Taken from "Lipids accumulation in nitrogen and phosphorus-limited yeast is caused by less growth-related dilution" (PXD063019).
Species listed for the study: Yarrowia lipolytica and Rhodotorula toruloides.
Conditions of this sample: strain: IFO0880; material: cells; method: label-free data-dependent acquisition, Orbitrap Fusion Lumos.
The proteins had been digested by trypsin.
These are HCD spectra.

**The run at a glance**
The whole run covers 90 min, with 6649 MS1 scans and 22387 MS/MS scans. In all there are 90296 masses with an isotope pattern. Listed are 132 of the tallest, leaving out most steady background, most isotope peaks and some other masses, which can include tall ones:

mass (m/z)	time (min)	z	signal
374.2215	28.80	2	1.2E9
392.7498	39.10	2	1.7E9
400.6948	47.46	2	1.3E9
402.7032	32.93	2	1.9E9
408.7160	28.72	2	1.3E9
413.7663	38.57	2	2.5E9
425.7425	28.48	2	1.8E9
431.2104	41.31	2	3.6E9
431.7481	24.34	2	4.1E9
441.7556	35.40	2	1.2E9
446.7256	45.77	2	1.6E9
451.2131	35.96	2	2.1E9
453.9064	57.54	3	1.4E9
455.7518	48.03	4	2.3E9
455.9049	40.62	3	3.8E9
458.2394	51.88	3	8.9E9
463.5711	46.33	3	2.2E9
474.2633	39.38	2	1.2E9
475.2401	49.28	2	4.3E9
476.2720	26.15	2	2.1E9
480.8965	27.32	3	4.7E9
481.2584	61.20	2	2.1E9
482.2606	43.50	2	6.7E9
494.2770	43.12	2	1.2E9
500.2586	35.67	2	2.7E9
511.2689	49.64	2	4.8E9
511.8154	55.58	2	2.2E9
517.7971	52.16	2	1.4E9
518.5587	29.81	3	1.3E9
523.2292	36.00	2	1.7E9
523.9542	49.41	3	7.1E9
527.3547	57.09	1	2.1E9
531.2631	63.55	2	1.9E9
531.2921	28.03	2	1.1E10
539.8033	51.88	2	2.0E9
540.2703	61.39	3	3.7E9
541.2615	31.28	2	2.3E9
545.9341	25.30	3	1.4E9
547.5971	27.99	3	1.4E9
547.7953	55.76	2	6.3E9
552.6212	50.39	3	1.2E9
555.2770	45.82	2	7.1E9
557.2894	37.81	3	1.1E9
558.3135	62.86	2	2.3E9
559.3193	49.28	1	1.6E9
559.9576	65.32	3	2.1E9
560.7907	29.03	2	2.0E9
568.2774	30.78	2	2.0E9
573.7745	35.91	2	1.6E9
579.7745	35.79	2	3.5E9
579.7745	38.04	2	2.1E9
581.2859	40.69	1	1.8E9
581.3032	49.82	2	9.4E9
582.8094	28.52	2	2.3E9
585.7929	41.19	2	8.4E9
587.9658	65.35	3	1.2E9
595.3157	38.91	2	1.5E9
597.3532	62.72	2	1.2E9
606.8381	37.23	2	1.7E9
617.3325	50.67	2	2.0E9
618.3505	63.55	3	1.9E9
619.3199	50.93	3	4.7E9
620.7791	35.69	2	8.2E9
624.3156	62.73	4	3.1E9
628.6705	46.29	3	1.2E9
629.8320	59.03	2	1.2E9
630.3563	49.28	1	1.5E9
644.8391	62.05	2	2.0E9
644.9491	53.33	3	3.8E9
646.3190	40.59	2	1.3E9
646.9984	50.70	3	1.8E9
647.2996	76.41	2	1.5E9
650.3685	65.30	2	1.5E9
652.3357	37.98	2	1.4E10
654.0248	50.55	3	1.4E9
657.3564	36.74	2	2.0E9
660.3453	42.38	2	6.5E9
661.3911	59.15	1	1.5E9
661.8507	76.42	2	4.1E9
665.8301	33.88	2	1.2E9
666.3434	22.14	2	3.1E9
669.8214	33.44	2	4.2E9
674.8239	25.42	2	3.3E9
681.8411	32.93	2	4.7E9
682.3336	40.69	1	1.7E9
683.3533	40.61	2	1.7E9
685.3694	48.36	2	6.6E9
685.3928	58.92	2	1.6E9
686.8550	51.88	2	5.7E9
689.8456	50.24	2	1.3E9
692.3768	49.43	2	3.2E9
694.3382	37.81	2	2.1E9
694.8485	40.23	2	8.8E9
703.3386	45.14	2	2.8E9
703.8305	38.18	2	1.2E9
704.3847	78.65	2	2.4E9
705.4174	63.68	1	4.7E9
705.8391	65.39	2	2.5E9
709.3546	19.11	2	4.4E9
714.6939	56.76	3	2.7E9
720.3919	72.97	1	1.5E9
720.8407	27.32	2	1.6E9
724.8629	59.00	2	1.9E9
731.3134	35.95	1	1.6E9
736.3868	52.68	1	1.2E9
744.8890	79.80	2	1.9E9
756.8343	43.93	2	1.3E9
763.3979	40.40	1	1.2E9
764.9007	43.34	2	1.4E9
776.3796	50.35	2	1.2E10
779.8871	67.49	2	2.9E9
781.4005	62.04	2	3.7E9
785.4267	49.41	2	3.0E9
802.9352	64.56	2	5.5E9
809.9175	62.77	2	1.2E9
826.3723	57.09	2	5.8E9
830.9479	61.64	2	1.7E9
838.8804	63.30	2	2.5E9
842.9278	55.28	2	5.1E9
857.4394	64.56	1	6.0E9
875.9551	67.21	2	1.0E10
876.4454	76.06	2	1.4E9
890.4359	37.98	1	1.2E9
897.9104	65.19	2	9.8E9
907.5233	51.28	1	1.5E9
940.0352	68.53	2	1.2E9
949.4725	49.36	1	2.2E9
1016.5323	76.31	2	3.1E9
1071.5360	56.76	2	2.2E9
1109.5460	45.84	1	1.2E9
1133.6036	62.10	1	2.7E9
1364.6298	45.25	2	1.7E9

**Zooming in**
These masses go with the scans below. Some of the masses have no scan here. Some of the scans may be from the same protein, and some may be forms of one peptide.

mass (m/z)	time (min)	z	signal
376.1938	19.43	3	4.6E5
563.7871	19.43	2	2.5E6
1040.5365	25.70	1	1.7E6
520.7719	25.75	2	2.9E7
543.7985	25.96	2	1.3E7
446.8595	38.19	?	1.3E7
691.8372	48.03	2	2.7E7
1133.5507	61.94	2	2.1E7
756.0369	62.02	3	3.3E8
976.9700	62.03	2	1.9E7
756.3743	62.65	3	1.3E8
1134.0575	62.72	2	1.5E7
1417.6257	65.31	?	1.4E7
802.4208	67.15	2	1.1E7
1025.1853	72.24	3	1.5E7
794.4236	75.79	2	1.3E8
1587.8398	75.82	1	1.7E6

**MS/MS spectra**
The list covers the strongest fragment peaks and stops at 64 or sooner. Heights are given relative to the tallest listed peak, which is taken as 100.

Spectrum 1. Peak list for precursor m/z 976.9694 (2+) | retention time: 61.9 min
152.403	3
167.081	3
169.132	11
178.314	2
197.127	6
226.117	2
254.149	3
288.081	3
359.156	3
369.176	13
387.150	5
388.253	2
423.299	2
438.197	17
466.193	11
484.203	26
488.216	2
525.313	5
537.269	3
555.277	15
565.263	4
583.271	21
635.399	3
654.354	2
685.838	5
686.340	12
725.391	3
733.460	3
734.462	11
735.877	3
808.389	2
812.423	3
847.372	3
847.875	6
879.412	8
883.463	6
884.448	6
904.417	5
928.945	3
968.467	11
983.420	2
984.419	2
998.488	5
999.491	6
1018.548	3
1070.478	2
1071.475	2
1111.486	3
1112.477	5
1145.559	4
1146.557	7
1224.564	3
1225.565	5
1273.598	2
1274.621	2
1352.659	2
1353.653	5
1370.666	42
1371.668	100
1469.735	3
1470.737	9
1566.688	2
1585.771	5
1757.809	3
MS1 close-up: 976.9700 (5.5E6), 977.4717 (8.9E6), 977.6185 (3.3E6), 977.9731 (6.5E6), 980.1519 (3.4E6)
Annotation: y3 +QLK = 388.253, y4 +H = 525.313, y5 +E = 654.354, y6 +A = 725.391, y7 +S = 812.423, y8 +A = 883.463, y9 +D = 998.488, y10 +F = 1145.559, y12 +PQ = 1370.666, y12++ = 685.838, y13 +V = 1469.735, b2 +PV = 197.127, b3 +G = 254.149, b4 +D = 369.176, b5 +D = 484.203, b6 +V = 583.271, b8 +PQ = 808.389, b10 +FD = 1070.478, b16++ = 847.372, y12-H2O = 1352.659, b5-H2O = 466.193, b6-H2O = 565.263, a2 = 169.132, a6 = 555.277, internal PQ = 226.117, internal GDD = 288.081, internal ASAE = 359.156, internal VGDD = 387.150, internal PQFD = 488.216, y9 isotope = 999.491, b10 isotope = 1071.475
Top hit: PVGDDVPQFDASAEHQLK (prob. 99%)
Protein: BY PROTMAP: gi|342320734|gb|EGU12673.1| Proteophosphoglycan ppg4 [Rhodotorula glutinis ATCC 204091] (FGENESH: predicted gene_1.530, A0A0K3C4U4)

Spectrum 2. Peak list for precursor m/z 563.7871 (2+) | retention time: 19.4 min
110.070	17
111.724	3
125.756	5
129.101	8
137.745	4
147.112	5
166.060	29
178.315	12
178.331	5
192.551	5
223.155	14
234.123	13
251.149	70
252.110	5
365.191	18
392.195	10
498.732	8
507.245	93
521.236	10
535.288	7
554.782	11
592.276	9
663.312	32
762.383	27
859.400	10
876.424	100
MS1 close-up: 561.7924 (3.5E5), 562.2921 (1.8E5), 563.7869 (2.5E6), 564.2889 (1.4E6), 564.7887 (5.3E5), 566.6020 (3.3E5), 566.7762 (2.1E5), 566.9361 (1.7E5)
Annotation: y1 +K = 147.112, y3 +NM = 392.195, y4 +E = 521.236, y5 +A = 592.276, y6 +A = 663.312, y7 +V = 762.383, y8 +N = 876.424, y9++ +H = 507.245, b2 +IH = 251.149, b3 +N = 365.191, y1-H2O = 129.101, y8-NH3 = 859.400, y9-NH3++ = 498.732, a2 = 223.155, precursor-H2O++ = 554.782, internal HN = 252.110, immonium H = 110.070
Top hit: IHNVAAENMK (prob. 99%)
Protein: Sperm nuclear basic protein PL-I isoform PLIb (AAT19DRAFT_13498, A0A2T0AEN3)

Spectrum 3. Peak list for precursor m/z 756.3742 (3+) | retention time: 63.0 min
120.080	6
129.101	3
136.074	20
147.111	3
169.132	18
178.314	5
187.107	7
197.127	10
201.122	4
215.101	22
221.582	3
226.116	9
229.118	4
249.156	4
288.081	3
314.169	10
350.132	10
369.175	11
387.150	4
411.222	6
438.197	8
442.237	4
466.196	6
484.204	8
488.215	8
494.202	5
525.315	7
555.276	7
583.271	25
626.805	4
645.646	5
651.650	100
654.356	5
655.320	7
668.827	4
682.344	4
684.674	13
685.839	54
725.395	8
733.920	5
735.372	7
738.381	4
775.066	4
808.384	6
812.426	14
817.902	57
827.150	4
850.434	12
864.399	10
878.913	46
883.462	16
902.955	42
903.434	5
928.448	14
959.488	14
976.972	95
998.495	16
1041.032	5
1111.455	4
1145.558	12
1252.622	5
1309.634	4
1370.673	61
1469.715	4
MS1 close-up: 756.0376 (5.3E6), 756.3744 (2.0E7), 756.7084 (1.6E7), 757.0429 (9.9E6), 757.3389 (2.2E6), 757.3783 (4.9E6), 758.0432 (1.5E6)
Annotation: y1 +K = 147.111, y4 +HQL = 525.315, y5 +E = 654.356, y6 +A = 725.395, y7 +S = 812.426, y8 +A = 883.462, y8++ = 442.237, y9 +D = 998.495, y10 +F = 1145.558, y12 +PQ = 1370.673, y12++ = 685.839, y13 +V = 1469.715, y13++ = 735.372, y16++ +GDD = 878.913, y17++ +V = 928.448, y18++ +P = 976.972, y18+++ = 651.650, y19+++ +V = 684.674, b2 +VD = 215.101, b3 +V = 314.169, b4 +P = 411.222, b7 +VGD = 682.344, y1-H2O = 129.101, a2 = 187.107, internal VP-CO = 169.132, internal VP = 197.127, internal GDD = 288.081, internal PVGD = 369.175, internal VGDD = 387.150, internal PVGDD = 484.204, internal PQFD = 488.215, internal PVGDDV = 583.271, immonium F = 120.080
Top hit: VDVPVGDDVPQFDASAEHQLK isolated at M+1 (prob. 99%)
Protein: BY PROTMAP: gi|342320734|gb|EGU12673.1| Proteophosphoglycan ppg4 [Rhodotorula glutinis ATCC 204091] (FGENESH: predicted gene_1.530, A0A0K3C4U4)

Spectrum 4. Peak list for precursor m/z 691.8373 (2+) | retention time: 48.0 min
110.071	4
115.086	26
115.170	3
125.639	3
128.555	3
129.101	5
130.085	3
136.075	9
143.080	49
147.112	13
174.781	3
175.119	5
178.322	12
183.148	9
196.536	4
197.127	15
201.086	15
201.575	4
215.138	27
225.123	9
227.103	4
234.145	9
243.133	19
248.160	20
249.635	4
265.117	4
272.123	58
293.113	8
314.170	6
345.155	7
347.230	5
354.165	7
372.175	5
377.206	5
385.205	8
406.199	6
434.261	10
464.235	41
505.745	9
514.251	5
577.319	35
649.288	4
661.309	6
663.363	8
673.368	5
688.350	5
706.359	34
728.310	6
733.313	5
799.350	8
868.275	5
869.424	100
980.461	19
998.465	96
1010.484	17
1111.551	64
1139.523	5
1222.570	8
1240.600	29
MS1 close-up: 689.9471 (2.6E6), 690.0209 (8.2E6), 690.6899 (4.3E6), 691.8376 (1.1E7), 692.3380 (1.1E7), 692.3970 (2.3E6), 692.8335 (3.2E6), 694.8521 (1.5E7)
Annotation: y1 +K = 147.112, y2 +T = 248.160, y3 +E = 377.206, y4 +S = 464.235, y5 +L = 577.319, y6 +E = 706.359, y7 +Y = 869.424, y8 +E = 998.465, y9 +L = 1111.551, y10 +E = 1240.600, b2 +AA = 143.080, b3 +E = 272.123, b4 +L = 385.205, b5 +E = 514.251, y1-H2O = 129.101, y1-NH3 = 130.085, y6-H2O = 688.350, y8-H2O = 980.461, y10-H2O = 1222.570, a2 = 115.086, internal AE = 201.086, internal EL-CO = 215.138, internal EL-H2O = 225.123, internal EL = 243.133, internal EY-CO = 265.117, internal EY = 293.113, internal AEL = 314.170, internal ELE-H2O = 354.165, internal ELE = 372.175, internal LEY = 406.199, immonium Y = 136.075
Top hit: AAELEYELSETK (prob. 99%)
Protein: BY PROTMAP: gi|647398622|emb|CDR42689.1| RHTO0S07e03004g1_1 [Rhodosporidium toruloides] (FGENESH: predicted gene_7.68, A0A0K3CGW3)

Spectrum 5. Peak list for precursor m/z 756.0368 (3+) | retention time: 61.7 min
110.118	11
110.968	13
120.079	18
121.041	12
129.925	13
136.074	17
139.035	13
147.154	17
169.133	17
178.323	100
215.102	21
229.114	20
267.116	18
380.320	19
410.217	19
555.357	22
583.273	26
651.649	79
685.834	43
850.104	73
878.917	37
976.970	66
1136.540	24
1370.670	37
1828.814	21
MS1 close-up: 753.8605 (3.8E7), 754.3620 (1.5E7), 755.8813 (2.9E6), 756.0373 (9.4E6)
Annotation: y12 = 1370.670, y12++ = 685.834, y16++ = 878.917, y18++ +PV = 976.970, y18+++ = 651.649, b2 +VD = 215.102, internal PVGDDV = 583.273, immonium F = 120.079
Top hit: VDVPVGDDVPQFDASAEHQLK (prob. 60%)
Protein: BY PROTMAP: gi|342320734|gb|EGU12673.1| Proteophosphoglycan ppg4 [Rhodotorula glutinis ATCC 204091] (FGENESH: predicted gene_1.530, A0A0K3C4U4), if the peptide is right

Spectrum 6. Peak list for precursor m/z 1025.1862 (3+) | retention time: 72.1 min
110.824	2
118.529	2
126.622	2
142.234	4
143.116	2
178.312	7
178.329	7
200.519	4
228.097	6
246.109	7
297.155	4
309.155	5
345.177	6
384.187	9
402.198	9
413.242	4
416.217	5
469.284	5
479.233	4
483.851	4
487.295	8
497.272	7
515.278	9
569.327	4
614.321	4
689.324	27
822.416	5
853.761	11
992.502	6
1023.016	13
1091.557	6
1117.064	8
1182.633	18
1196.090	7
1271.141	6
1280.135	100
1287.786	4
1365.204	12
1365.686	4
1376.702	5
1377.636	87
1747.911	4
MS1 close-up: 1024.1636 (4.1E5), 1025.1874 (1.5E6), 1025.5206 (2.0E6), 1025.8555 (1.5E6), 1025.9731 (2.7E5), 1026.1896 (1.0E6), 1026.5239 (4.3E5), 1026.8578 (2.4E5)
Annotation: y4 = 416.217, y6 +PT = 614.321, y13 = 1377.636, y13++ = 689.324, y20++ = 1023.016, y22++ +ST = 1117.064, y24++ +SA = 1196.090, y26++ +PA = 1280.135, y28++ +GL = 1365.204, b3 +SSA = 246.109, b4 +V = 345.177, b5 +G = 402.198, b6 +L = 515.278, y16-NH3++ = 822.416, y26-H2O++ = 1271.141, b3-H2O = 228.097, b5-H2O = 384.187, b6-H2O = 497.272, internal PSLSAL = 569.327
Top hit: SSAVGLPASASTPSLSALVPPHDDTTPTSPGR (prob. 90%)
Protein: BY PROTMAP: gi|342320734|gb|EGU12673.1| Proteophosphoglycan ppg4 [Rhodotorula glutinis ATCC 204091] (FGENESH: predicted gene_1.530, A0A0K3C4U4)

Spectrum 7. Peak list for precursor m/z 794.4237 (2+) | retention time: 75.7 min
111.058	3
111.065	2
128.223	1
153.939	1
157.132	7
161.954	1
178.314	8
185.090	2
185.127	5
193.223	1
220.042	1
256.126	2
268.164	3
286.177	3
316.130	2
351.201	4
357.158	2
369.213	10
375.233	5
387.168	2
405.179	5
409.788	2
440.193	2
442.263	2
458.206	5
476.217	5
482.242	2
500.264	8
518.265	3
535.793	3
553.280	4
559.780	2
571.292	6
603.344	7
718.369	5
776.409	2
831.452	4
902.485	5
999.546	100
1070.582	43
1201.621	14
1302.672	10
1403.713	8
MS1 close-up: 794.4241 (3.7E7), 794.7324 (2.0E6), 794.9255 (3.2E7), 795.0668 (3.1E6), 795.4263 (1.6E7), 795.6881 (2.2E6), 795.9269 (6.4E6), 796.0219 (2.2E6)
Annotation: y3 +SIR = 375.233, y5 +ID = 603.344, y6 +D = 718.369, y7 +L = 831.452, y8 +A = 902.485, y9 +P = 999.546, y10 +A = 1070.582, y10++ = 535.793, y11 +M = 1201.621, y12 +T = 1302.672, y13 +T = 1403.713, b2 +AI = 185.127, b3 +T = 286.177, b5 +TM = 518.265, b3-H2O = 268.164, b4-H2O = 369.213, b6-H2O = 571.292, a2 = 157.132, internal TTMA = 405.179
Top hit: AITTMAPALDIDSIR (prob. 99%)
Protein: BY PROTMAP: gi|647394773|emb|CDR36007.1| RHTO0S01e12134g1_1 [Rhodosporidium toruloides] (FGENESH: predicted gene_2.362, A0A0K3C9M3)

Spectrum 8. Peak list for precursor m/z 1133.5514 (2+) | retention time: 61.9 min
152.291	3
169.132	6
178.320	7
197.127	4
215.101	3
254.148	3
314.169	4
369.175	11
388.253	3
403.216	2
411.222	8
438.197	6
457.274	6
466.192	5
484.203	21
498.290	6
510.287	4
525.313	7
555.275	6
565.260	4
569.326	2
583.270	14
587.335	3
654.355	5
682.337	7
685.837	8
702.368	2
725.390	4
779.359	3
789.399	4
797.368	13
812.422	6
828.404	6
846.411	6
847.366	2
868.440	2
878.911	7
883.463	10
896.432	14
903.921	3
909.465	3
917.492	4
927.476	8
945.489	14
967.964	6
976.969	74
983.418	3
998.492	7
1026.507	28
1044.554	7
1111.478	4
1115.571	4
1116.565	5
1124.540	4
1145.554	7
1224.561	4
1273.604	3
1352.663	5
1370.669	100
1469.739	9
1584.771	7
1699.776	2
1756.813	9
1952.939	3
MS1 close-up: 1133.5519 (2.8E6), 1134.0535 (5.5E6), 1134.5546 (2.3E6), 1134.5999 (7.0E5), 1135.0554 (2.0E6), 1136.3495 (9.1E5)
Compared with scan 1, this peptide measures about 313.16 Da heavier. The peaks in common include that scan's y6, y7, y8, y9, y10, y12, y12++ and y13. Moved by the same mass: scan 1's b2 to 510.287 (b5 here), b4 to 682.337 (b7 here), b5 to 797.368 (b8 here), b6 to 896.432 (b9 here).
Annotation: y3 +QLK = 388.253, y4 +H = 525.313, y5 +E = 654.355, y6 +A = 725.390, y7 +S = 812.422, y8 +A = 883.463, y9 +D = 998.492, y10 +F = 1145.554, y11 +Q = 1273.604, y12 +P = 1370.669, y12++ = 685.837, y13 +V = 1469.739, y14 +D = 1584.771, y15 +D = 1699.776, y16 +G = 1756.813, y16++ = 878.911, y18 +PV = 1952.939, y18++ = 976.969, y19++ +V = 1026.507, b2 +VD = 215.101, b3 +V = 314.169, b4 +P = 411.222, b5 +V = 510.287, b7 +GD = 682.337, b8 +D = 797.368, b9 +V = 896.432, y12-H2O = 1352.663, y18-H2O++ = 967.964, b8-H2O = 779.359, a9 = 868.440, precursor-H2O++ = 1124.540, internal VP-CO = 169.132, internal VP = 197.127, internal PVG = 254.148, internal PVGD = 369.175, internal PVGDD = 484.203, internal PVGDDV = 583.270
Top hit: VDVPVGDDVPQFDASAEHQLK (prob. 99%)
Protein: BY PROTMAP: gi|342320734|gb|EGU12673.1| Proteophosphoglycan ppg4 [Rhodotorula glutinis ATCC 204091] (FGENESH: predicted gene_1.530, A0A0K3C4U4)

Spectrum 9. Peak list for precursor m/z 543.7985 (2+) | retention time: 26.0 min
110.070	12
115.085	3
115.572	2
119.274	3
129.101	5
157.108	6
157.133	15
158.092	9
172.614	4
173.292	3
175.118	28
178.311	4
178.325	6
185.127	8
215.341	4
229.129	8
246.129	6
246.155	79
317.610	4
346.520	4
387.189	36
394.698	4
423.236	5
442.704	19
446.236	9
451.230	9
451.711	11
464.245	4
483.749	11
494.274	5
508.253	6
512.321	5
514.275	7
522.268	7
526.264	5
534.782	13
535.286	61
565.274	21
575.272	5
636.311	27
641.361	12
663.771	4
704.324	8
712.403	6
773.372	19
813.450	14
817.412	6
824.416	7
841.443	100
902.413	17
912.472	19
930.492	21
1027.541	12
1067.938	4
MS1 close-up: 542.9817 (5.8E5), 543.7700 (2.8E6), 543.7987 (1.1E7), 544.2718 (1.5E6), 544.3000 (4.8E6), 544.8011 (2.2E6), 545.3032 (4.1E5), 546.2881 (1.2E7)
Annotation: y1 +R = 175.118, y2 +A = 246.155, y4 +AE = 446.236, y5 +E = 575.272, y6 +E = 704.324, y7 +L = 817.412, y8 +L = 930.492, b4 = 512.321, b5 +E = 641.361, b6 +A = 712.403, b7 +E = 841.443, b8 +A = 912.472, y1-H2O = 157.108, y1-NH3 = 158.092, y2-NH3 = 229.129, b7-NH3 = 824.416, a7 = 813.450, precursor-NH3++ = 535.286
Top hit: RLLEEAEAR (prob. 99%)
Protein: BY PROTMAP: gi|647398622|emb|CDR42689.1| RHTO0S07e03004g1_1 [Rhodosporidium toruloides] (FGENESH: predicted gene_7.68, A0A0K3CGW3)
Probably co-isolated: ALEHAFQDR (2+, m/z 543.77): b2 = 185.127, b4 = 451.230, b5 = 522.268, y4 = 565.274, y5 = 636.311, y6 = 773.372, y7 = 902.413

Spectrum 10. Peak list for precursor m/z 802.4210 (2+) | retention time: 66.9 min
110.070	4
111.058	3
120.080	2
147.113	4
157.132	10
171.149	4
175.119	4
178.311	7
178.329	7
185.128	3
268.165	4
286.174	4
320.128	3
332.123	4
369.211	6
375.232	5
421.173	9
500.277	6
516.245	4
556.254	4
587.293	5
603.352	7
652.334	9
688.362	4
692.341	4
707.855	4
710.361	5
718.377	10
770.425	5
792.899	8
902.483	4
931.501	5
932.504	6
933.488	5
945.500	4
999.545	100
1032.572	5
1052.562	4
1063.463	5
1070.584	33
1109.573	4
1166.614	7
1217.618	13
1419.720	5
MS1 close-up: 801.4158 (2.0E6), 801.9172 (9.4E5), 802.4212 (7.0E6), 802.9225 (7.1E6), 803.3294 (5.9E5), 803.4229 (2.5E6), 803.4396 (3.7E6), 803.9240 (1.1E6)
Compared with scan 7, the neutral mass is about 15.99 Da heavier. Shared peaks include scan 7's b2, b3, y3, y5, y6, y8, y9 and y10. Shifted by that mass: scan 7's y11 to 1217.618, y13 to 1419.720.
Annotation: y1 +R = 175.119, y3 +SI = 375.232, y5 +ID = 603.352, y6 +D = 718.377, y8 +AL = 902.483, y9 +P = 999.545, y9++ = 500.277, y10 +A = 1070.584, y11 +M[Oxidation] = 1217.618, y13 +TT = 1419.720, y13++ = 710.361, b2 +AI = 185.128, b3 +T = 286.174, y10-H2O = 1052.562, b3-H2O = 268.165, b4-H2O = 369.211, b5-H2O = 516.245, b6-H2O = 587.293, a2 = 157.132, precursor-CH4SO++ = 770.425, internal TM[Oxidation]A = 320.128, internal TTM[Oxidation]A = 421.173
Top hit: AITTM[Oxidation]APALDIDSIR (prob. 99%)
Protein: BY PROTMAP: gi|647394773|emb|CDR36007.1| RHTO0S01e12134g1_1 [Rhodosporidium toruloides] (FGENESH: predicted gene_2.362, A0A0K3C9M3)

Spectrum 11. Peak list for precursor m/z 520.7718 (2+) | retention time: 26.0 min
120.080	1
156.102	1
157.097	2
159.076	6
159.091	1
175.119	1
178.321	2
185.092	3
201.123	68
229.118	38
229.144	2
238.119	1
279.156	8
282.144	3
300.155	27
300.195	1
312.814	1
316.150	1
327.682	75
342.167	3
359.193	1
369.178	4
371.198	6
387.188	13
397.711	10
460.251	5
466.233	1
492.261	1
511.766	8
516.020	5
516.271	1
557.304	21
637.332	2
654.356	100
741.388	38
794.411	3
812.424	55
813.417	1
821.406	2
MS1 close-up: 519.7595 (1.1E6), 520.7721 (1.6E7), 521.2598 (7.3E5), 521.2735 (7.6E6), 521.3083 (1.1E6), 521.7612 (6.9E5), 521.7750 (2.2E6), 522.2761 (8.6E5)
Annotation: y1 +R = 175.119, y4 +PST = 460.251, y5 +P = 557.304, y5++ = 279.156, y6 +P = 654.356, y6++ = 327.682, y7 +S = 741.388, y7++ = 371.198, y8 +A = 812.424, b2 +DI = 229.118, b3 +A = 300.155, b4 +S = 387.188, y6-NH3 = 637.332, y8-H2O = 794.411, y8-H2O++ = 397.711, b3-H2O = 282.144, b4-H2O = 369.178, b5-H2O = 466.233, a2 = 201.123, a4 = 359.193, precursor-H2O++ = 511.766, internal SP-CO = 157.097, internal AS = 159.076, internal SP = 185.092
Top hit: DIASPPPSTR (prob. 99%)
Protein: BY PROTMAP: gi|342320734|gb|EGU12673.1| Proteophosphoglycan ppg4 [Rhodotorula glutinis ATCC 204091] (FGENESH: predicted gene_1.530, A0A0K3C4U4)

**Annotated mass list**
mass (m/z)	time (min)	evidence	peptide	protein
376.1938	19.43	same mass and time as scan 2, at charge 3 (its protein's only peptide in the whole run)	IHNVAAENMK	Sperm nuclear basic protein PL-I isoform PLIb (A0A2T0AEN3) (rests on one peptide)
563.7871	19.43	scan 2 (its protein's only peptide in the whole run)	IHNVAAENMK	Sperm nuclear basic protein PL-I isoform PLIb (A0A2T0AEN3) (rests on one peptide)
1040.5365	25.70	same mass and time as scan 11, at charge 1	DIASPPPSTR	BY PROTMAP: gi|342320734|gb|EGU12673.1| Proteophosphoglycan ppg4 [Rhodotorula glutinis ATCC 204091] (A0A0K3C4U4)
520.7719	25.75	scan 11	DIASPPPSTR	BY PROTMAP: gi|342320734|gb|EGU12673.1| Proteophosphoglycan ppg4 [Rhodotorula glutinis ATCC 204091] (A0A0K3C4U4)
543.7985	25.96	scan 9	RLLEEAEAR	BY PROTMAP: gi|647398622|emb|CDR42689.1| RHTO0S07e03004g1_1 [Rhodosporidium toruloides] (A0A0K3CGW3)
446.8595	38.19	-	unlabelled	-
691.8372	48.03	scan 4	AAELEYELSETK	BY PROTMAP: gi|647398622|emb|CDR42689.1| RHTO0S07e03004g1_1 [Rhodosporidium toruloides] (A0A0K3CGW3)
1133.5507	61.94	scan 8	VDVPVGDDVPQFDASAEHQLK	BY PROTMAP: gi|342320734|gb|EGU12673.1| Proteophosphoglycan ppg4 [Rhodotorula glutinis ATCC 204091] (A0A0K3C4U4)
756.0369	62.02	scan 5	VDVPVGDDVPQFDASAEHQLK (uncertain)	BY PROTMAP: gi|342320734|gb|EGU12673.1| Proteophosphoglycan ppg4 [Rhodotorula glutinis ATCC 204091] (A0A0K3C4U4), if the peptide is right
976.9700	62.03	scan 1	PVGDDVPQFDASAEHQLK	BY PROTMAP: gi|342320734|gb|EGU12673.1| Proteophosphoglycan ppg4 [Rhodotorula glutinis ATCC 204091] (A0A0K3C4U4)
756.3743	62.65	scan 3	VDVPVGDDVPQFDASAEHQLK isolated at M+1	BY PROTMAP: gi|342320734|gb|EGU12673.1| Proteophosphoglycan ppg4 [Rhodotorula glutinis ATCC 204091] (A0A0K3C4U4)
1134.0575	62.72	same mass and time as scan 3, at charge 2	VDVPVGDDVPQFDASAEHQLK isolated at M+1	BY PROTMAP: gi|342320734|gb|EGU12673.1| Proteophosphoglycan ppg4 [Rhodotorula glutinis ATCC 204091] (A0A0K3C4U4)
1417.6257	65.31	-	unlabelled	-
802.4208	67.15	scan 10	AITTM[Oxidation]APALDIDSIR	BY PROTMAP: gi|647394773|emb|CDR36007.1| RHTO0S01e12134g1_1 [Rhodosporidium toruloides] (A0A0K3C9M3)
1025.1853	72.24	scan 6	SSAVGLPASASTPSLSALVPPHDDTTPTSPGR	BY PROTMAP: gi|342320734|gb|EGU12673.1| Proteophosphoglycan ppg4 [Rhodotorula glutinis ATCC 204091] (A0A0K3C4U4)
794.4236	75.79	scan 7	AITTMAPALDIDSIR	BY PROTMAP: gi|647394773|emb|CDR36007.1| RHTO0S01e12134g1_1 [Rhodosporidium toruloides] (A0A0K3C9M3)
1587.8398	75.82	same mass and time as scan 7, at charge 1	AITTMAPALDIDSIR	BY PROTMAP: gi|647394773|emb|CDR36007.1| RHTO0S01e12134g1_1 [Rhodosporidium toruloides] (A0A0K3C9M3)

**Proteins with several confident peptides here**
- Scans 1, 3, 6, 8 and 11: 4 peptides of BY PROTMAP: gi|342320734|gb|EGU12673.1| Proteophosphoglycan ppg4 [Rhodotorula glutinis ATCC 204091] (FGENESH: predicted gene_1.530, A0A0K3C4U4). These scans cover residues 27-36, 40-71 and 319-339 of its 1547 residues. Scan 5 may belong here too.
- Scans 4 and 9: 2 peptides of BY PROTMAP: gi|647398622|emb|CDR42689.1| RHTO0S07e03004g1_1 [Rhodosporidium toruloides] (FGENESH: predicted gene_7.68, A0A0K3CGW3). These scans cover residues 894-905 and 934-942 of its 1214 residues.